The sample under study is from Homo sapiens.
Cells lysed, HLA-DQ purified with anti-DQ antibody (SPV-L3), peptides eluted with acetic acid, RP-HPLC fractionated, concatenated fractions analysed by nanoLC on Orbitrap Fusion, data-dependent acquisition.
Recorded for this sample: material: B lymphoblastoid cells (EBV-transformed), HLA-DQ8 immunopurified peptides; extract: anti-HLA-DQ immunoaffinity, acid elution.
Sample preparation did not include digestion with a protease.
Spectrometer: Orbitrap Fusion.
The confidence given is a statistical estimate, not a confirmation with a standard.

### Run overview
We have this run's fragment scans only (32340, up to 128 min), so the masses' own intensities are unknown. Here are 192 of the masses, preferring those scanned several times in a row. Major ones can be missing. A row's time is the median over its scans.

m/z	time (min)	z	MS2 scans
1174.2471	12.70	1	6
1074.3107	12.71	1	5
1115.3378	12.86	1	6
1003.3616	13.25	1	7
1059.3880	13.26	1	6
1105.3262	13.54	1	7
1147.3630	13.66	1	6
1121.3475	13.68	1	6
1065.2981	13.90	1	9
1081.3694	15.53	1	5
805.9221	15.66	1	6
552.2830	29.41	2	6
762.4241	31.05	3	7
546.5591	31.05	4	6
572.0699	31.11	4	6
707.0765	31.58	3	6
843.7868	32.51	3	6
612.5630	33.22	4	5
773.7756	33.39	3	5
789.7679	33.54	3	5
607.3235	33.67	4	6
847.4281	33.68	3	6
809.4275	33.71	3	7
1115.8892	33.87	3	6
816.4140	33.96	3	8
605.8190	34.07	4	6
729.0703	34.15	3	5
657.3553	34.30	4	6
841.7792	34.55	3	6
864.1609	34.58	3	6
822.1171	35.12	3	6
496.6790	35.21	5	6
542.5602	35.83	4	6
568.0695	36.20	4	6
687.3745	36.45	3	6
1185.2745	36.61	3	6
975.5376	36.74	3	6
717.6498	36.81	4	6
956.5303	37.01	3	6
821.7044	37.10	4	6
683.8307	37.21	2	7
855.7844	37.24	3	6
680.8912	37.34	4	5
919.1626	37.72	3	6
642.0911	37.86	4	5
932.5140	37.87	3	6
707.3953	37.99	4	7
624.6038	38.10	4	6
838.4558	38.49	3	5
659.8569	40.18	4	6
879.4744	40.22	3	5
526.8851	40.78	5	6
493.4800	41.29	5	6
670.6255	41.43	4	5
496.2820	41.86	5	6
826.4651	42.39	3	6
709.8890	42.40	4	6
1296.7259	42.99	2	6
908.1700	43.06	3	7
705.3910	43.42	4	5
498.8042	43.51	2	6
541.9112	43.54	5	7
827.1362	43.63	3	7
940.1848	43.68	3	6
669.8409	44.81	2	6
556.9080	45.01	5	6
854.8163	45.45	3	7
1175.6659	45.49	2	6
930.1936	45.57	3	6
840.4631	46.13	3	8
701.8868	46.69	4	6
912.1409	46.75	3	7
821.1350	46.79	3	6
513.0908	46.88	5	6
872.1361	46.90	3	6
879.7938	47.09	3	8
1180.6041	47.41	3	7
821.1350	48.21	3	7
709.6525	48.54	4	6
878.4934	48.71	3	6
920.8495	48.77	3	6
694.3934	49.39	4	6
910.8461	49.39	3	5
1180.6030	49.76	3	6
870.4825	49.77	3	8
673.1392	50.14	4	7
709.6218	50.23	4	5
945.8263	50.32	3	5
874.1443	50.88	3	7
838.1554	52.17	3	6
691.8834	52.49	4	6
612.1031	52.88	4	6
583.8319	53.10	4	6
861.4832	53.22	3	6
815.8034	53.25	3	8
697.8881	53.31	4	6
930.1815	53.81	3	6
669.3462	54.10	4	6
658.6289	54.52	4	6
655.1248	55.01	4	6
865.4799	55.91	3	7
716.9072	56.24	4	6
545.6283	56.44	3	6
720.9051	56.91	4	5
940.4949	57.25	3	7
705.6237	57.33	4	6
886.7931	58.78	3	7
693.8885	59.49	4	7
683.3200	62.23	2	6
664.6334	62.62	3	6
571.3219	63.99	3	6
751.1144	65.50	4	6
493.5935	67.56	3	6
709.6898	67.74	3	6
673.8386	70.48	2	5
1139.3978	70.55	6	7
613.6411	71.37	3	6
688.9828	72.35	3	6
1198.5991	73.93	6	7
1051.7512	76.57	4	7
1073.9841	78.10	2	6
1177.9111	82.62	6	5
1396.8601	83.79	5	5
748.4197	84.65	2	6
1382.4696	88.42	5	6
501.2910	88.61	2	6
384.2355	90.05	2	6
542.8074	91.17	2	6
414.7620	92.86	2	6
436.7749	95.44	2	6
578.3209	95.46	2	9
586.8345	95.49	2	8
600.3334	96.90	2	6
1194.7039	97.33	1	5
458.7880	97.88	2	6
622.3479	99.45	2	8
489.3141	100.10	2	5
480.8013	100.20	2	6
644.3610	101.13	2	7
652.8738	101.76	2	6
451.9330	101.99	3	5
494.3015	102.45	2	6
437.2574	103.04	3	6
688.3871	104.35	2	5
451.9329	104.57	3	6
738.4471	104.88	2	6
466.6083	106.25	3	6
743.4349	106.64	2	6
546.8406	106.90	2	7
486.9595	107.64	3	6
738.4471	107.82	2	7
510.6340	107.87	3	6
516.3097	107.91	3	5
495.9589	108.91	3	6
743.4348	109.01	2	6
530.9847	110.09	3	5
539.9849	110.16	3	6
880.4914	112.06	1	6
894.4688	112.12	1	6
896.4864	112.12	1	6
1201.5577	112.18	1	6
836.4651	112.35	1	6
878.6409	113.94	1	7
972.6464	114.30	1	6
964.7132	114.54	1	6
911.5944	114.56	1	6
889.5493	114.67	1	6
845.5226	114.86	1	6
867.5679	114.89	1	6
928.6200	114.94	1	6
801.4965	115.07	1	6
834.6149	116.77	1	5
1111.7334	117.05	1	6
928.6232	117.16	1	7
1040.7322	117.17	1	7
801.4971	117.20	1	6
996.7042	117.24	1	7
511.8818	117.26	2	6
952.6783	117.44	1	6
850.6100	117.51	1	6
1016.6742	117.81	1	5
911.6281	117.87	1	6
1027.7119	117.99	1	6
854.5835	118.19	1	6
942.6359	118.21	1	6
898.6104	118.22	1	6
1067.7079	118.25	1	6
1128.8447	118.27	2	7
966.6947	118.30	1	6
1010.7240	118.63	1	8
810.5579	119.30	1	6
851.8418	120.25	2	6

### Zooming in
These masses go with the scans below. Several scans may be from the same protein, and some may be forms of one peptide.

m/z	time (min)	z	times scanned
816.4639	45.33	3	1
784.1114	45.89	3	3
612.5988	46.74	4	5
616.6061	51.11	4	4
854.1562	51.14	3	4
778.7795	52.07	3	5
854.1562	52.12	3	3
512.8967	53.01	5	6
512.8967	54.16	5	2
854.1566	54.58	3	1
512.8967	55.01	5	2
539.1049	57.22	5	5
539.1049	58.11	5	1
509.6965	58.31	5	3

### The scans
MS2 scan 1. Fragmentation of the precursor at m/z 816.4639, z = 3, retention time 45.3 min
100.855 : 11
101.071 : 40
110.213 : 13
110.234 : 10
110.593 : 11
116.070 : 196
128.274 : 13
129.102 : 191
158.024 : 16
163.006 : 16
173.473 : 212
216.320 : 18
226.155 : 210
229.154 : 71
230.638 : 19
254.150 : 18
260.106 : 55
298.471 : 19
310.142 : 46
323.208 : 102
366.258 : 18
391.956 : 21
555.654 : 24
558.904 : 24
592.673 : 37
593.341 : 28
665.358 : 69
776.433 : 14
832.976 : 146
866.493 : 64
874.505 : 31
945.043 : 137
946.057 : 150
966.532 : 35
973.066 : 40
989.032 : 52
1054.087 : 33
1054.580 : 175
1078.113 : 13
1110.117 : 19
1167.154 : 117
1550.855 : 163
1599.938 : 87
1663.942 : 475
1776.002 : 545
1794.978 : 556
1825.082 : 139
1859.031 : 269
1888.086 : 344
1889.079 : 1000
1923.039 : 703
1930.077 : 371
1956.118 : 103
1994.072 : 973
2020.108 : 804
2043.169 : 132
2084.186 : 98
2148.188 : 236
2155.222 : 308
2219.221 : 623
Peak identities:
y1 116.070
y2 229.154
b2 226.155
b3 323.208
b16 1776.002
b17 1889.079
b17^2 945.043
b18 2020.108
b19 2148.188
b20 2219.221
b20^2 1110.117
y9-NH3 966.532
y19-H2O^2 1054.087
y21-NH3^2 1167.154
b17-CH4SO 1825.082
b18-CH4SO 1956.118
b19-CH4SO 2084.186
b20-CH4SO 2155.222
int MQ 260.106
immonium Q 101.071
Top candidate: PKPPKPVSKM[Oxidation]RMATPLLMQALP
Posterior probability: 45%
Not ruled out: PKPPKPVSKMRM[Oxidation]ATPLLMQALP (45%)
These differ only in where the modification sits.
From: HLA class II histocompatibility antigen gamma chain (CD74, P04233)

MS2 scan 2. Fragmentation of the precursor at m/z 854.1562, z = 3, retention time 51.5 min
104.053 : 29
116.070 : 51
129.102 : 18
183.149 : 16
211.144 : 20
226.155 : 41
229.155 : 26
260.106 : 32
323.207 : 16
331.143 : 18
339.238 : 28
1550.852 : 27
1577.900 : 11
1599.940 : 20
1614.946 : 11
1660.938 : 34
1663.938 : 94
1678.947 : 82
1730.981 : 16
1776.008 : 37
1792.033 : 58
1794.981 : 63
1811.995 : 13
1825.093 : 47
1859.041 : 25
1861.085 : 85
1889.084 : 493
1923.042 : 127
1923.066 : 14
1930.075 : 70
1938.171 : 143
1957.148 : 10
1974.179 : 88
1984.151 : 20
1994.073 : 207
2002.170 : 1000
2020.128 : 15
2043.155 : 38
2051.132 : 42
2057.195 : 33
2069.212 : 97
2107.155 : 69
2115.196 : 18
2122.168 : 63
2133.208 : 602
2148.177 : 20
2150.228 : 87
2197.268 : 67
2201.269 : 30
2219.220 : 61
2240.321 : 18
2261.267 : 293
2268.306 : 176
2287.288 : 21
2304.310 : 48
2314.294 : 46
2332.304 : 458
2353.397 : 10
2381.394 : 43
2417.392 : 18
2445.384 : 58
Peak identities:
y1 116.070
y2 229.155
b2 211.144
b3 339.238
b14 1577.900
b15 1678.947
b16 1776.008
b17 1889.084
b18 2002.170
b19 2133.208
b20 2261.267
b21 2332.304
b22 2445.384
y19-H2O 2107.155
b15-CH4SO 1614.946
b15-H2O 1660.938
b17-CH4SO 1825.093
b18-CH4SO 1938.171
b18-H2O 1984.151
b19-CH4SO 2069.212
b19-H2O 2115.196
b20-CH4SO 2197.268
b21-CH4SO 2268.306
b21-H2O 2314.294
b22-CH4SO 2381.394
a2 183.149
a17 1861.085
a18 1974.179
a21 2304.310
a22 2417.392
int PK 226.155
int MQ 260.106
int PKP 323.207
int MQA 331.143
immonium M 104.053
Top candidate: LPKPPKPVSKM[Oxidation]RMATPLLMQALP
Posterior probability: 55%
Not ruled out: LPKPPKPVSKMRM[Oxidation]ATPLLMQALP (45%)
These differ only in where the modification sits.
From: HLA class II histocompatibility antigen gamma chain (CD74, P04233)

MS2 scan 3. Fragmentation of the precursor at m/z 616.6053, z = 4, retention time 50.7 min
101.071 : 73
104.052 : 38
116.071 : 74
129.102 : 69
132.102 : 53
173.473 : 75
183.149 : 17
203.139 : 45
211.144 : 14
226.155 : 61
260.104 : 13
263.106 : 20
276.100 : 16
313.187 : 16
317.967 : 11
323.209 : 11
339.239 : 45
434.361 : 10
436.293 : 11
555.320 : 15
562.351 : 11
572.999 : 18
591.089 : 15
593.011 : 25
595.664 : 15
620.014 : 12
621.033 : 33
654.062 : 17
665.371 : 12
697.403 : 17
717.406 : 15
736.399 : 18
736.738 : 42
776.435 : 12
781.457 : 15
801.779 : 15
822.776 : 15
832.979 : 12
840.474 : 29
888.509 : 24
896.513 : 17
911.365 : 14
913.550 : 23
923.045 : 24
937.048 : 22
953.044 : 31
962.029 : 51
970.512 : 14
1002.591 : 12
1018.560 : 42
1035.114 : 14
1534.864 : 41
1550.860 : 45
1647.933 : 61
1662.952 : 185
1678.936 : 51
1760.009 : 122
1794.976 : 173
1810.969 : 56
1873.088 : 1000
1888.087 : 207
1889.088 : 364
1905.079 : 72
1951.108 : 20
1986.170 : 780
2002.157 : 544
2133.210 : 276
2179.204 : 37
Peak identities:
y1 132.102
y2 203.139
b2 211.144
b3 339.239
b4 436.293
b14^2 781.457
b15 1662.952
b16 1760.009
b17 1873.088
b17^2 937.048
b18 1986.170
b19 2133.210
y3-H2O 313.187
a2 183.149
int PK 226.155
int M[Oxidation]Q 276.100
int PKP 323.209
immonium Q 101.071
immonium M 104.052
Top candidate: LPKPPKPVSKMRMATPLLM[Oxidation]QAL
Posterior probability: 95%
From: HLA class II histocompatibility antigen gamma chain (CD74, P04233)

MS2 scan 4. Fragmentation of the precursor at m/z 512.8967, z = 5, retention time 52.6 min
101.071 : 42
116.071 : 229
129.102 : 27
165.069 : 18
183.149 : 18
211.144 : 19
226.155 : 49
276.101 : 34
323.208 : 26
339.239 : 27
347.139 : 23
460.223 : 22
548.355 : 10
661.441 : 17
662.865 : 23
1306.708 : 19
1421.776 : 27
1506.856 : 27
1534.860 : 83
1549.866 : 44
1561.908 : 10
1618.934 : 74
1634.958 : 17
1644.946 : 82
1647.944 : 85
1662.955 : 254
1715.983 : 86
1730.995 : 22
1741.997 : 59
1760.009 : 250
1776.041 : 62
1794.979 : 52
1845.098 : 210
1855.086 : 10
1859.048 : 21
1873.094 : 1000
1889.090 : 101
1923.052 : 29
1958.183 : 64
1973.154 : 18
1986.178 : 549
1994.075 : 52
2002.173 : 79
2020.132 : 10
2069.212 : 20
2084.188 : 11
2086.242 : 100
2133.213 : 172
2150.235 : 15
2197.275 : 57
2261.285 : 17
Against scan 3, the neutral mass is about 97.06 Da heavier. The peaks in common include that scan's b2, b3, b15, b16, b17, b18 and b19.
Peak identities:
y1 116.071
b2 211.144
b3 339.239
b6 661.441
b14 1561.908
b15 1662.955
b16 1760.009
b17 1873.094
b18 1986.178
b19 2133.213
b20 2261.285
b15-H2O 1644.946
b16-H2O 1741.997
b17-H2O 1855.086
b19-CH4SO 2069.212
b20-CH4SO 2197.275
a2 183.149
a15 1634.958
a17 1845.098
a18 1958.183
int PK 226.155
int M[Oxidation]Q 276.101
int PKP 323.208
int M[Oxidation]QA 347.139
int LM[Oxidation]QA 460.223
int PKPPK 548.355
immonium Q 101.071
Top candidate: LPKPPKPVSKMRMATPLLM[Oxidation]QALP
Posterior probability: 95%
From: HLA class II histocompatibility antigen gamma chain (CD74, P04233)

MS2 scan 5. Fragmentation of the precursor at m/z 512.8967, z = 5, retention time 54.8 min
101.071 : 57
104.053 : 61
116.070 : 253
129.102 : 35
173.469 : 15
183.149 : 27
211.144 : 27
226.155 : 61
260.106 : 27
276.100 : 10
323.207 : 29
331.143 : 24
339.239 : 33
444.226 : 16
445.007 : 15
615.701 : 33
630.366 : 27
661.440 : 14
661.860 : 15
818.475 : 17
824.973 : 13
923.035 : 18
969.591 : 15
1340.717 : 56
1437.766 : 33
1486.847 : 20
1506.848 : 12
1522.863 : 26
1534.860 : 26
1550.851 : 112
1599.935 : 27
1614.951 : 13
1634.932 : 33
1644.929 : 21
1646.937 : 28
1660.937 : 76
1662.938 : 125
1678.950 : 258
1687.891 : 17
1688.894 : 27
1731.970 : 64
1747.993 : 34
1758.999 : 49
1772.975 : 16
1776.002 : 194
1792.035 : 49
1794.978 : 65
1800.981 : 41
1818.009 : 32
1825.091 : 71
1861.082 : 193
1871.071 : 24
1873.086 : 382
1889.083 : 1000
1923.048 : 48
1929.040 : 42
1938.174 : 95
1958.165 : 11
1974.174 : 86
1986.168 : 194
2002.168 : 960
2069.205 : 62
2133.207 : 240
Peak identities:
y1 116.070
b2 211.144
b3 339.239
b6 661.440
b15 1678.950
b16 1776.002
b17 1889.083
b17^3 630.366
b18 2002.168
b19 2133.207
b15-CH4SO 1614.951
b15-H2O 1660.937
b17-CH4SO 1825.091
b17-H2O 1871.071
b18-CH4SO 1938.174
b19-CH4SO 2069.205
a2 183.149
a17 1861.082
a18 1974.174
int PK 226.155
int MQ 260.106
int PKP 323.207
int MQA 331.143
int LMQA 444.226
immonium Q 101.071
immonium M 104.053
Top candidate: LPKPPKPVSKM[Oxidation]RMATPLLMQALP
Posterior probability: 45%
Not ruled out: LPKPPKPVSKMRM[Oxidation]ATPLLMQALP (40%)
These differ only in where the modification sits.
From: HLA class II histocompatibility antigen gamma chain (CD74, P04233)

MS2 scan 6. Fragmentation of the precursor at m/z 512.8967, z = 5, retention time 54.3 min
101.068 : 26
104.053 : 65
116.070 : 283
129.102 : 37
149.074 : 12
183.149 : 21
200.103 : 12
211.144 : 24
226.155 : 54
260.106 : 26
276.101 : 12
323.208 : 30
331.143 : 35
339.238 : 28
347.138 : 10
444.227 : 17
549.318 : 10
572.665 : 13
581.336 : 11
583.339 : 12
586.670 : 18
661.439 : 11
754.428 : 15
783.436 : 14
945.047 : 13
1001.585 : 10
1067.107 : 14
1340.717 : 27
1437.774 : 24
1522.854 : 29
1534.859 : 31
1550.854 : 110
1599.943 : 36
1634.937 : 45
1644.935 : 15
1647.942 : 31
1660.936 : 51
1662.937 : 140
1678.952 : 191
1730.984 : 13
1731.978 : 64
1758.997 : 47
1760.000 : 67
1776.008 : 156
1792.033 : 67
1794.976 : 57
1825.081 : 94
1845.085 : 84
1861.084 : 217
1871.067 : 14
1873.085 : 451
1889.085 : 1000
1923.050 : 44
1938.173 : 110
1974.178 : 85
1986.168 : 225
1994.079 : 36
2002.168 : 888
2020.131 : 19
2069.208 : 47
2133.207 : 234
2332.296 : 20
Same precursor as scan 4, but 2 min later. A modification may sit on another residue here, which would move the fragments between the two sites. Shared peaks include that scan's b2, b3, b6, b19 and y1.
Peak identities:
y1 116.070
b2 211.144
b3 339.238
b6 661.439
b15 1678.952
b16 1776.008
b17 1889.085
b17^2 945.047
b18 2002.168
b18^2 1001.585
b19 2133.207
b19^2 1067.107
b20^3 754.428
b21 2332.296
y12-NH3 1340.717
b15-H2O 1660.936
b17-CH4SO 1825.081
b17-H2O 1871.067
b18-CH4SO 1938.173
b19-CH4SO 2069.208
a2 183.149
a17 1861.084
a18 1974.178
int QA 200.103
int PK 226.155
int MQ 260.106
int PKP 323.208
int MQA 331.143
int LMQA 444.227
immonium M 104.053
Top candidate: LPKPPKPVSKMRM[Oxidation]ATPLLMQALP
Posterior probability: 50%
Not ruled out: LPKPPKPVSKM[Oxidation]RMATPLLMQALP (45%)
These differ only in where the modification sits.
From: HLA class II histocompatibility antigen gamma chain (CD74, P04233)

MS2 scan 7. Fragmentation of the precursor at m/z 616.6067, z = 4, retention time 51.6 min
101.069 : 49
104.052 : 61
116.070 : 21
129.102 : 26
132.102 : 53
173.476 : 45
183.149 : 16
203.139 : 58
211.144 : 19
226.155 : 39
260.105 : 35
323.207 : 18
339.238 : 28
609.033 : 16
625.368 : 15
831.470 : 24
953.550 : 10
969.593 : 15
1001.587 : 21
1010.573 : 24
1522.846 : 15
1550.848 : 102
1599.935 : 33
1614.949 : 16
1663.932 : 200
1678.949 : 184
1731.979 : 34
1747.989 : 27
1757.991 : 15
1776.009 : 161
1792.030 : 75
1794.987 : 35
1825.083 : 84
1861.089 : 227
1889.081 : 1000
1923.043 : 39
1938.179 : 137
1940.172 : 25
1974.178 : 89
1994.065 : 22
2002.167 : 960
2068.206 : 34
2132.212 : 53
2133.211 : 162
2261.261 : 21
Peak identities:
y1 132.102
y2 203.139
b2 211.144
b3 339.238
b15 1678.949
b16 1776.009
b17 1889.081
b18 2002.167
b18^2 1001.587
b19 2133.211
b20 2261.261
b15-CH4SO 1614.949
b15-NH3^2 831.470
b16-H2O 1757.991
b17-CH4SO 1825.083
b18-CH4SO 1938.179
a2 183.149
a17 1861.089
a18 1974.178
int PK 226.155
int MQ 260.105
int PKP 323.207
immonium M 104.052
Top candidate: LPKPPKPVSKMRM[Oxidation]ATPLLMQAL
Posterior probability: 45%
Not ruled out: LPKPPKPVSKM[Oxidation]RMATPLLMQAL (45%)
These differ only in where the modification sits.
From: HLA class II histocompatibility antigen gamma chain (CD74, P04233)

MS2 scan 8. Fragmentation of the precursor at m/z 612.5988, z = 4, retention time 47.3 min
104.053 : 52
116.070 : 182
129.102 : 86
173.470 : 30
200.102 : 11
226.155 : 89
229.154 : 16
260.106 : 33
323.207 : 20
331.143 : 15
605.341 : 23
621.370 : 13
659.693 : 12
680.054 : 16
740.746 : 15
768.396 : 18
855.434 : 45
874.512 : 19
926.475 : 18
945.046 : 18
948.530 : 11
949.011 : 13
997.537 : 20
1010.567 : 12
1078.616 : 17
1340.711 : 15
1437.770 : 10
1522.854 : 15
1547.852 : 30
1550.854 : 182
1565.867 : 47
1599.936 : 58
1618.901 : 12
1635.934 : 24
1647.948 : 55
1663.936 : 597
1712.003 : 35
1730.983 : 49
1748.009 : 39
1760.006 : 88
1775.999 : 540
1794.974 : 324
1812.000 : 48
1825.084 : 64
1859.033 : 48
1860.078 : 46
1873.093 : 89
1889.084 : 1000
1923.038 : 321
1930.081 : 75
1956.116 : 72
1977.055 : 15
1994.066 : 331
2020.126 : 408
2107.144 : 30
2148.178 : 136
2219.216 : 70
Peak identities:
y1 116.070
y2 229.154
b2 226.155
b3 323.207
b14 1565.867
b16 1775.999
b17 1889.084
b17^2 945.046
b18 2020.126
b18^2 1010.567
b19 2148.178
b20 2219.216
y12-NH3 1340.711
y19-H2O 2107.144
b14-H2O 1547.852
b16-CH4SO 1712.003
b17-CH4SO 1825.084
b18-CH4SO 1956.116
a16 1748.009
int QA 200.102
int MQ 260.106
int MQA 331.143
immonium M 104.053
Top candidate: PKPPKPVSKMRM[Oxidation]ATPLLMQALP
Posterior probability: 45%
Not ruled out: PKPPKPVSKM[Oxidation]RMATPLLMQALP (40%)
These differ only in where the modification sits.
From: HLA class II histocompatibility antigen gamma chain (CD74, P04233)

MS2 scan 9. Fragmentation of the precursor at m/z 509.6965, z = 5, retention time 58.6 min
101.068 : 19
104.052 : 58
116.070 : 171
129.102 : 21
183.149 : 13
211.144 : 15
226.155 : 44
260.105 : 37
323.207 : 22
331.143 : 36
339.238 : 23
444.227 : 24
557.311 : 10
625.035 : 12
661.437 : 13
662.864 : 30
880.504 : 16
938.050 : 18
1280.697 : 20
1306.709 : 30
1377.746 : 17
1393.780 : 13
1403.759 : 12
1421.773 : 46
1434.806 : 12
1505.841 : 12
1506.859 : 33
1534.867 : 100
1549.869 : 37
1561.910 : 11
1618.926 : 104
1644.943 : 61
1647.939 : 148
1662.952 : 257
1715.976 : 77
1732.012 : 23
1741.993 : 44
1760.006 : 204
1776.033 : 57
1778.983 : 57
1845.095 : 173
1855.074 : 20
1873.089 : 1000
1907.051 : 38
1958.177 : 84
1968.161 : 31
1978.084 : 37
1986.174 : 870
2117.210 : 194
Against scan 4, this peptide measures about 16.00 Da lighter. The peaks in common include scan 4's b3, b6, b14, b15, b16, b17, b18 and y1. Shifted by that mass: that scan's b19 to 2117.210.
Peak identities:
y1 116.070
b2 211.144
b3 339.238
b6 661.437
b14 1561.910
b15 1662.952
b16 1760.006
b16^2 880.504
b17 1873.089
b17^3 625.035
b18 1986.174
b19 2117.210
y12-NH3^2 662.864
b15-H2O 1644.943
b16-H2O 1741.993
b17-H2O 1855.074
b18-H2O 1968.161
a2 183.149
a16 1732.012
a17 1845.095
a18 1958.177
int PK 226.155
int MQ 260.105
int PKP 323.207
int MQA 331.143
int LMQA 444.227
immonium M 104.052
Top candidate: LPKPPKPVSKMRMATPLLMQALP
Posterior probability: 90%
From: HLA class II histocompatibility antigen gamma chain (CD74, P04233)

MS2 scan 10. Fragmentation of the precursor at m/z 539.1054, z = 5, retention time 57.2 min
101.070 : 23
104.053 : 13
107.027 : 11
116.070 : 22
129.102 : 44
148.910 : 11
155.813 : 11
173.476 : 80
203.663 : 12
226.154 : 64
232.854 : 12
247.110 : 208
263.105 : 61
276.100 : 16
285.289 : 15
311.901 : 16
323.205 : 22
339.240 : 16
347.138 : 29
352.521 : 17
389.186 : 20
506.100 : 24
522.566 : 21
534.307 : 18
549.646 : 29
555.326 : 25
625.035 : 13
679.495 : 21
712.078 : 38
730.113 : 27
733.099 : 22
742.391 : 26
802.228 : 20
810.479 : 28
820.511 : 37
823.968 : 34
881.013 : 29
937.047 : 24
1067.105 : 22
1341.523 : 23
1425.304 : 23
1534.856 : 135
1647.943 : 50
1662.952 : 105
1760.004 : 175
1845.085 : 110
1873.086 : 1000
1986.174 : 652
Against scan 4, this peptide measures about 131.04 Da heavier. Recurring here: that scan's b3, b15, b16, b17 and b18. Moved by the same mass: that scan's y1 to 247.110 (y2 here).
Peak identities:
y2 247.110
b3 339.240
b15 1662.952
b16 1760.004
b17 1873.086
b17^2 937.047
b17^3 625.035
b18 1986.174
b19^2 1067.105
a17 1845.085
int PK 226.154
int M[Oxidation]Q 276.100
int PKP 323.205
int M[Oxidation]QA 347.138
int LM[Oxidation]Q 389.186
immonium Q 101.070
immonium M 104.053
Top candidate: LPKPPKPVSKMRMATPLLM[Oxidation]QALPM
Posterior probability: 90%
From: HLA class II histocompatibility antigen gamma chain (CD74, P04233)

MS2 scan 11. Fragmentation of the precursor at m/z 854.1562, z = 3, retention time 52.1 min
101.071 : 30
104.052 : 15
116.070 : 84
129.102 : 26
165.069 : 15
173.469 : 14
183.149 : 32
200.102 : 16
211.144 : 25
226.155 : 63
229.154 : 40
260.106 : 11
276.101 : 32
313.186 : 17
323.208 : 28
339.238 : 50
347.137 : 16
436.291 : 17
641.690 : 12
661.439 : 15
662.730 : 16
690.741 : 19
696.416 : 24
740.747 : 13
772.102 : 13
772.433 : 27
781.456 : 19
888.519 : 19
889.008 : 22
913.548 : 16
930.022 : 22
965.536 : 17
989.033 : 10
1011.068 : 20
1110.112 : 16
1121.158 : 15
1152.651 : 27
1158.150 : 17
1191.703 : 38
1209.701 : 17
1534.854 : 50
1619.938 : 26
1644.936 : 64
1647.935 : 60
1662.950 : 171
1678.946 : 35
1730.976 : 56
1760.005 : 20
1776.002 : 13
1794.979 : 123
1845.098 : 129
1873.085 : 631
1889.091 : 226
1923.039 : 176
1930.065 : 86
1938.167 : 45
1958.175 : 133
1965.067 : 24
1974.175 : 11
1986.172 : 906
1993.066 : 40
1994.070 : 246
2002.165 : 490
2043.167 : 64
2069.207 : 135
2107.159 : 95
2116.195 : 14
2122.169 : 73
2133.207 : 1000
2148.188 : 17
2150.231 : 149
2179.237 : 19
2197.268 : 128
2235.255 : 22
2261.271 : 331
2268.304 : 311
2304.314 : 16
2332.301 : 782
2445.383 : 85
Same neutral mass as scan 4, in a different charge state and at about the same time. The peaks in common include scan 4's b6, b15, b16, b17, b18, b19, b20 and y1.
Peak identities:
y1 116.070
y2 229.154
b2 211.144
b3 339.238
b4 436.291
b6 661.439
b14^2 781.456
b15 1662.950
b16 1760.005
b17 1873.085
b18 1986.172
b19 2133.207
b20 2261.271
b21 2332.301
b22 2445.383
y19-H2O 2107.159
b15-H2O 1644.936
b19-CH4SO 2069.207
b19-NH3 2116.195
b20-CH4SO 2197.268
b21-CH4SO 2268.304
b21-NH3^2 1158.150
a2 183.149
a17 1845.098
a18 1958.175
a21 2304.314
int QA 200.102
int PK 226.155
int M[Oxidation]Q 276.101
int QAL 313.186
int PKP 323.208
int M[Oxidation]QA 347.137
immonium Q 101.071
immonium M 104.052
Top candidate: LPKPPKPVSKMRMATPLLM[Oxidation]QALP
Posterior probability: 95%
From: HLA class II histocompatibility antigen gamma chain (CD74, P04233)

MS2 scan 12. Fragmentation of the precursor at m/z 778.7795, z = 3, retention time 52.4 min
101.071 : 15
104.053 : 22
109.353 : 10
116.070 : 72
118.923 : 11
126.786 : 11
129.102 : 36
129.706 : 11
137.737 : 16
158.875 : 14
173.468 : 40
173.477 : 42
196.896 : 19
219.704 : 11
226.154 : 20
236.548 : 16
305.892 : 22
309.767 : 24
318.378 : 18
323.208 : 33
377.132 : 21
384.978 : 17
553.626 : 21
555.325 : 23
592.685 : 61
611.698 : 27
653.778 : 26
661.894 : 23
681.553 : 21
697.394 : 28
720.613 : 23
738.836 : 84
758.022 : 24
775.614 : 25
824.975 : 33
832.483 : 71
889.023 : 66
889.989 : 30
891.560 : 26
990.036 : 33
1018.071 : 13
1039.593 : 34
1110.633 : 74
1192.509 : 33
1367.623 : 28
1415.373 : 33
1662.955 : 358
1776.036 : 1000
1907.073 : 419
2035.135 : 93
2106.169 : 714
Relative to scan 9, this peptide measures about 210.13 Da lighter. Shared peaks include that scan's y1. Moved by the same mass: scan 9's b17 to 1662.955 (b15 here), b18 to 1776.036 (b16 here), b19 to 1907.073 (b17 here).
Peak identities:
y1 116.070
b2 226.154
b3 323.208
b15 1662.955
b16 1776.036
b17 1907.073
b18 2035.135
b18^2 1018.071
b19 2106.169
immonium Q 101.071
immonium M 104.053
Top candidate: KPPKPVSKMRMATPLLMQALP
Posterior probability: 90%
From: HLA class II histocompatibility antigen gamma chain (CD74, P04233)

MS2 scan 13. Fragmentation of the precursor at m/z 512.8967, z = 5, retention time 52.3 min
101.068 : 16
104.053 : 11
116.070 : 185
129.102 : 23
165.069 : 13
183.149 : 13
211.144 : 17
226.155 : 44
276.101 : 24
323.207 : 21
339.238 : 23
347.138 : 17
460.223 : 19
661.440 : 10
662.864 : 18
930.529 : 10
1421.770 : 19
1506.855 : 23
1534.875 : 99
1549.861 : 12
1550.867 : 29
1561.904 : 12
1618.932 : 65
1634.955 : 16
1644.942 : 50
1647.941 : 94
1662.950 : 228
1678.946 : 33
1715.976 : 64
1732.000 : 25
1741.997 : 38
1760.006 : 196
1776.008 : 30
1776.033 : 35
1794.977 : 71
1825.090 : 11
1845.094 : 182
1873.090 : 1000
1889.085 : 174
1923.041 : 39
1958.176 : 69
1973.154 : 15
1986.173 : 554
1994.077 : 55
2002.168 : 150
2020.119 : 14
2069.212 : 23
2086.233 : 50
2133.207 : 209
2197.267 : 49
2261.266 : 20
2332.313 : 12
The same precursor as scan 4 and at about the same time. Recurring here: that scan's b14, b15, b16, b17, b18, b19, b20 and y1.
Peak identities:
y1 116.070
b2 211.144
b3 339.238
b6 661.440
b14 1561.904
b15 1662.950
b16 1760.006
b17 1873.090
b18 1986.173
b19 2133.207
b20 2261.266
b21 2332.313
b15-H2O 1644.942
b16-H2O 1741.997
b19-CH4SO 2069.212
b20-CH4SO 2197.267
a2 183.149
a15 1634.955
a16 1732.000
a17 1845.094
a18 1958.176
int PK 226.155
int M[Oxidation]Q 276.101
int PKP 323.207
int M[Oxidation]QA 347.138
int LM[Oxidation]QA 460.223
immonium M 104.053
Top candidate: LPKPPKPVSKMRMATPLLM[Oxidation]QALP
Posterior probability: 65%
Not ruled out: LPKPPKPVSKM[Oxidation]RMATPLLMQALP (15%); LPKPPKPVSKMRM[Oxidation]ATPLLMQALP (15%)
These differ only in where the modification sits.
From: HLA class II histocompatibility antigen gamma chain (CD74, P04233)

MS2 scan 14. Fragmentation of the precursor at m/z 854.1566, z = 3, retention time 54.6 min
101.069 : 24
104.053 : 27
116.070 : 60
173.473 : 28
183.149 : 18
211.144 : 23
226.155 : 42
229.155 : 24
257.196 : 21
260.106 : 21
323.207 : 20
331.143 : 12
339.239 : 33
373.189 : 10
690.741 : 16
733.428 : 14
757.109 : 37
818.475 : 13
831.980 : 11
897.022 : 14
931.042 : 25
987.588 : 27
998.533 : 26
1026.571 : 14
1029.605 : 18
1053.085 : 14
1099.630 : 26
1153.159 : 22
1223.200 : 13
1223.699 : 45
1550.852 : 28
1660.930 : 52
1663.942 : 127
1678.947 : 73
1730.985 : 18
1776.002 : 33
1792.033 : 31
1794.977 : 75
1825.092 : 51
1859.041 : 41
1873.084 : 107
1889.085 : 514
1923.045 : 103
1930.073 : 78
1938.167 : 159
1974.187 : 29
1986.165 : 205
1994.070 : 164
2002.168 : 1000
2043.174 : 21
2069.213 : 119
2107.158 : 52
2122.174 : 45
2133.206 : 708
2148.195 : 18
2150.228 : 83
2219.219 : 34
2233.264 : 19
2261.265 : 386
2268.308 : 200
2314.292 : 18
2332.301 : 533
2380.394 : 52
Peak identities:
y1 116.070
y2 229.155
b2 211.144
b3 339.239
b15 1678.947
b16 1776.002
b17 1889.085
b18 2002.168
b19 2133.206
b20 2261.265
b21 2332.301
b22^2 1223.200
y19-H2O 2107.158
b15-H2O 1660.930
b17-CH4SO 1825.092
b18-CH4SO 1938.167
b19-CH4SO 2069.213
b21-CH4SO 2268.308
b21-H2O 2314.292
a2 183.149
a20 2233.264
int PK 226.155
int MQ 260.106
int PKP 323.207
int MQA 331.143
int LMQ 373.189
immonium M 104.053
Top candidate: LPKPPKPVSKMRM[Oxidation]ATPLLMQALP
Posterior probability: 45%
Not ruled out: LPKPPKPVSKM[Oxidation]RMATPLLMQALP (35%); LPKPPKPVSKMRMATPLLM[Oxidation]QALP (10%)
These differ only in where the modification sits.
From: HLA class II histocompatibility antigen gamma chain (CD74, P04233)

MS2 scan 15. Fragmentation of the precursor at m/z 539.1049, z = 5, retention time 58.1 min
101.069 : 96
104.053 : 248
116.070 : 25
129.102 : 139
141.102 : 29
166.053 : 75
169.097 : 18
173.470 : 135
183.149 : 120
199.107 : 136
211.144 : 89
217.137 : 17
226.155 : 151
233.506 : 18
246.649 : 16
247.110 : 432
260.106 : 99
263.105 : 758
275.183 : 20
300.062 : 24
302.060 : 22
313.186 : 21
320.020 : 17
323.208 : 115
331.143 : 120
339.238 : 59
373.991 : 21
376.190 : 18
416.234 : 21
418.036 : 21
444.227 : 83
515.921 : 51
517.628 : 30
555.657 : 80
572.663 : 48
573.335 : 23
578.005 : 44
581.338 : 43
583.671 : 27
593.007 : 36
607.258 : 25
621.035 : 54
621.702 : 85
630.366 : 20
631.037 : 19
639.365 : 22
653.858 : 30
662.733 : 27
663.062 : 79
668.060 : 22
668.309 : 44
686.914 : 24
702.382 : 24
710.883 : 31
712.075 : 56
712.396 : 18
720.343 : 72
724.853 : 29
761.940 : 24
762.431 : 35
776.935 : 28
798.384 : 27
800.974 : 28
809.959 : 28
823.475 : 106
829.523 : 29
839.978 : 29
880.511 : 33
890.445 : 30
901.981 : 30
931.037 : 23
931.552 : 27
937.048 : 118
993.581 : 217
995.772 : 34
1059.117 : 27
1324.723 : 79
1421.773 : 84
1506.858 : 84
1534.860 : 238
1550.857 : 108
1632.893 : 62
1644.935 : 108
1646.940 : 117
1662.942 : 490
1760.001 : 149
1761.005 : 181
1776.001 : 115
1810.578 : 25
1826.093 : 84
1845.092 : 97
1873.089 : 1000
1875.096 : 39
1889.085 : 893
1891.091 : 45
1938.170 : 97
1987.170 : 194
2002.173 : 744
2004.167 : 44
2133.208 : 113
Same precursor as scan 10. A modification may sit on another residue here, which would move the fragments between the two sites. The peaks in common include scan 10's b3, b15, b16, b17 and b17^2.
Peak identities:
y1 166.053
y2 263.105
y3 376.190
b2 211.144
b3 339.238
b15 1662.942
b16 1760.001
b16^2 880.511
b17 1873.089
b17^2 937.048
b18^2 993.581
b18^3 662.733
b19^2 1059.117
y2-CH4SO 199.107
b15-H2O 1644.935
a2 183.149
a17 1845.092
int QAL 313.186
int PKP 323.208
int MQA 331.143
int LMQA 444.227
immonium Q 101.069
immonium M 104.053
b16 iso1 1761.005
Top candidate: LPKPPKPVSKMRMATPLLMQALPM[Oxidation]
Posterior probability: 85%
From: HLA class II histocompatibility antigen gamma chain (CD74, P04233)

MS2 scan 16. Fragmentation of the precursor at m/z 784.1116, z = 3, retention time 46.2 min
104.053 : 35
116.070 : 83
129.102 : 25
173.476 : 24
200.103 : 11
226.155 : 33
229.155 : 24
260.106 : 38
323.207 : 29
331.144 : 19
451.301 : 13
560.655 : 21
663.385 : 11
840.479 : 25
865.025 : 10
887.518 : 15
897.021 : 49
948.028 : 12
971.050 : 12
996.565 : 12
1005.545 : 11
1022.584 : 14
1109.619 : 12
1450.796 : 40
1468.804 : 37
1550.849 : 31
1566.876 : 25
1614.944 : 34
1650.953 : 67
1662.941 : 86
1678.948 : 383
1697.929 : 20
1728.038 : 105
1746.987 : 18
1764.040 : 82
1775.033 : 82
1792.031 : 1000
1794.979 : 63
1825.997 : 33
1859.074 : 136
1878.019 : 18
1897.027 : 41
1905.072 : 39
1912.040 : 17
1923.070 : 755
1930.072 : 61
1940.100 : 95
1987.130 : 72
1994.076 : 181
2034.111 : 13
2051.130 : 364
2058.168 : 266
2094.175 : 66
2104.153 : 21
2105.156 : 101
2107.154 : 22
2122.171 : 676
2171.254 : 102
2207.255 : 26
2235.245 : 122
Compared with scan 12, this peptide measures about 16.00 Da heavier. The peaks in common include that scan's b2, b3 and y1. Shifted by that mass: scan 12's b15 to 1678.948, b16 to 1792.031, b17 to 1923.070, b18 to 2051.130, b19 to 2122.171.
Peak identities:
y1 116.070
y2 229.155
b2 226.155
b3 323.207
b4 451.301
b13 1468.804
b15 1678.948
b16 1792.031
b17 1923.070
b18 2051.130
b19 2122.171
b20 2235.245
y19-H2O 2107.154
b13-H2O 1450.796
b15-CH4SO 1614.944
b16-CH4SO 1728.038
b16-H2O^2 887.518
b17-CH4SO 1859.074
b17-H2O 1905.072
b18-CH4SO 1987.130
b18-NH3 2034.111
b19-CH4SO 2058.168
b19-H2O 2104.153
b19-NH3 2105.156
b20-CH4SO 2171.254
b20-NH3^2 1109.619
a15 1650.953
a16 1764.040
a19 2094.175
a20 2207.255
int QA 200.103
int MQ 260.106
int MQA 331.144
immonium M 104.053
Top candidate: KPPKPVSKMRM[Oxidation]ATPLLMQALP
Posterior probability: 50%
Not ruled out: KPPKPVSKM[Oxidation]RMATPLLMQALP (45%)
These differ only in where the modification sits.
From: HLA class II histocompatibility antigen gamma chain (CD74, P04233)

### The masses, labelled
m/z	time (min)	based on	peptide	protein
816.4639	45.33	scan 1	PKPPKPVSKM[Oxidation]RMATPLLMQALP (site uncertain)	CD74
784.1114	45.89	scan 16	KPPKPVSKMRM[Oxidation]ATPLLMQALP (site uncertain)	CD74
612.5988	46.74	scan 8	PKPPKPVSKMRM[Oxidation]ATPLLMQALP (site uncertain)	CD74
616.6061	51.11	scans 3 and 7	LPKPPKPVSKMRMATPLLM[Oxidation]QAL	CD74
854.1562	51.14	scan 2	LPKPPKPVSKM[Oxidation]RMATPLLMQALP (site uncertain)	CD74
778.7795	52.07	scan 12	KPPKPVSKMRMATPLLMQALP	CD74
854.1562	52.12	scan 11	LPKPPKPVSKMRMATPLLM[Oxidation]QALP	CD74
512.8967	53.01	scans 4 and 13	LPKPPKPVSKMRMATPLLM[Oxidation]QALP	CD74
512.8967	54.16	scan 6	LPKPPKPVSKMRM[Oxidation]ATPLLMQALP (site uncertain)	CD74
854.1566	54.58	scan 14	LPKPPKPVSKMRM[Oxidation]ATPLLMQALP (site uncertain)	CD74
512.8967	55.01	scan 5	LPKPPKPVSKM[Oxidation]RMATPLLMQALP (site uncertain)	CD74
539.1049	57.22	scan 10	LPKPPKPVSKMRMATPLLM[Oxidation]QALPM	CD74
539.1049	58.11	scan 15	LPKPPKPVSKMRMATPLLMQALPM[Oxidation]	CD74
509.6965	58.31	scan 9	LPKPPKPVSKMRMATPLLMQALP	CD74

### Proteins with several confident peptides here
- Scans 1, 2, 3, 4, 5, 6, 7, 8, 9, 10, 11, 12, 13, 14, 15 and 16: 5 peptides of HLA class II histocompatibility antigen gamma chain (CD74, P04233). These scans cover residues 97-120 of its 296 residues.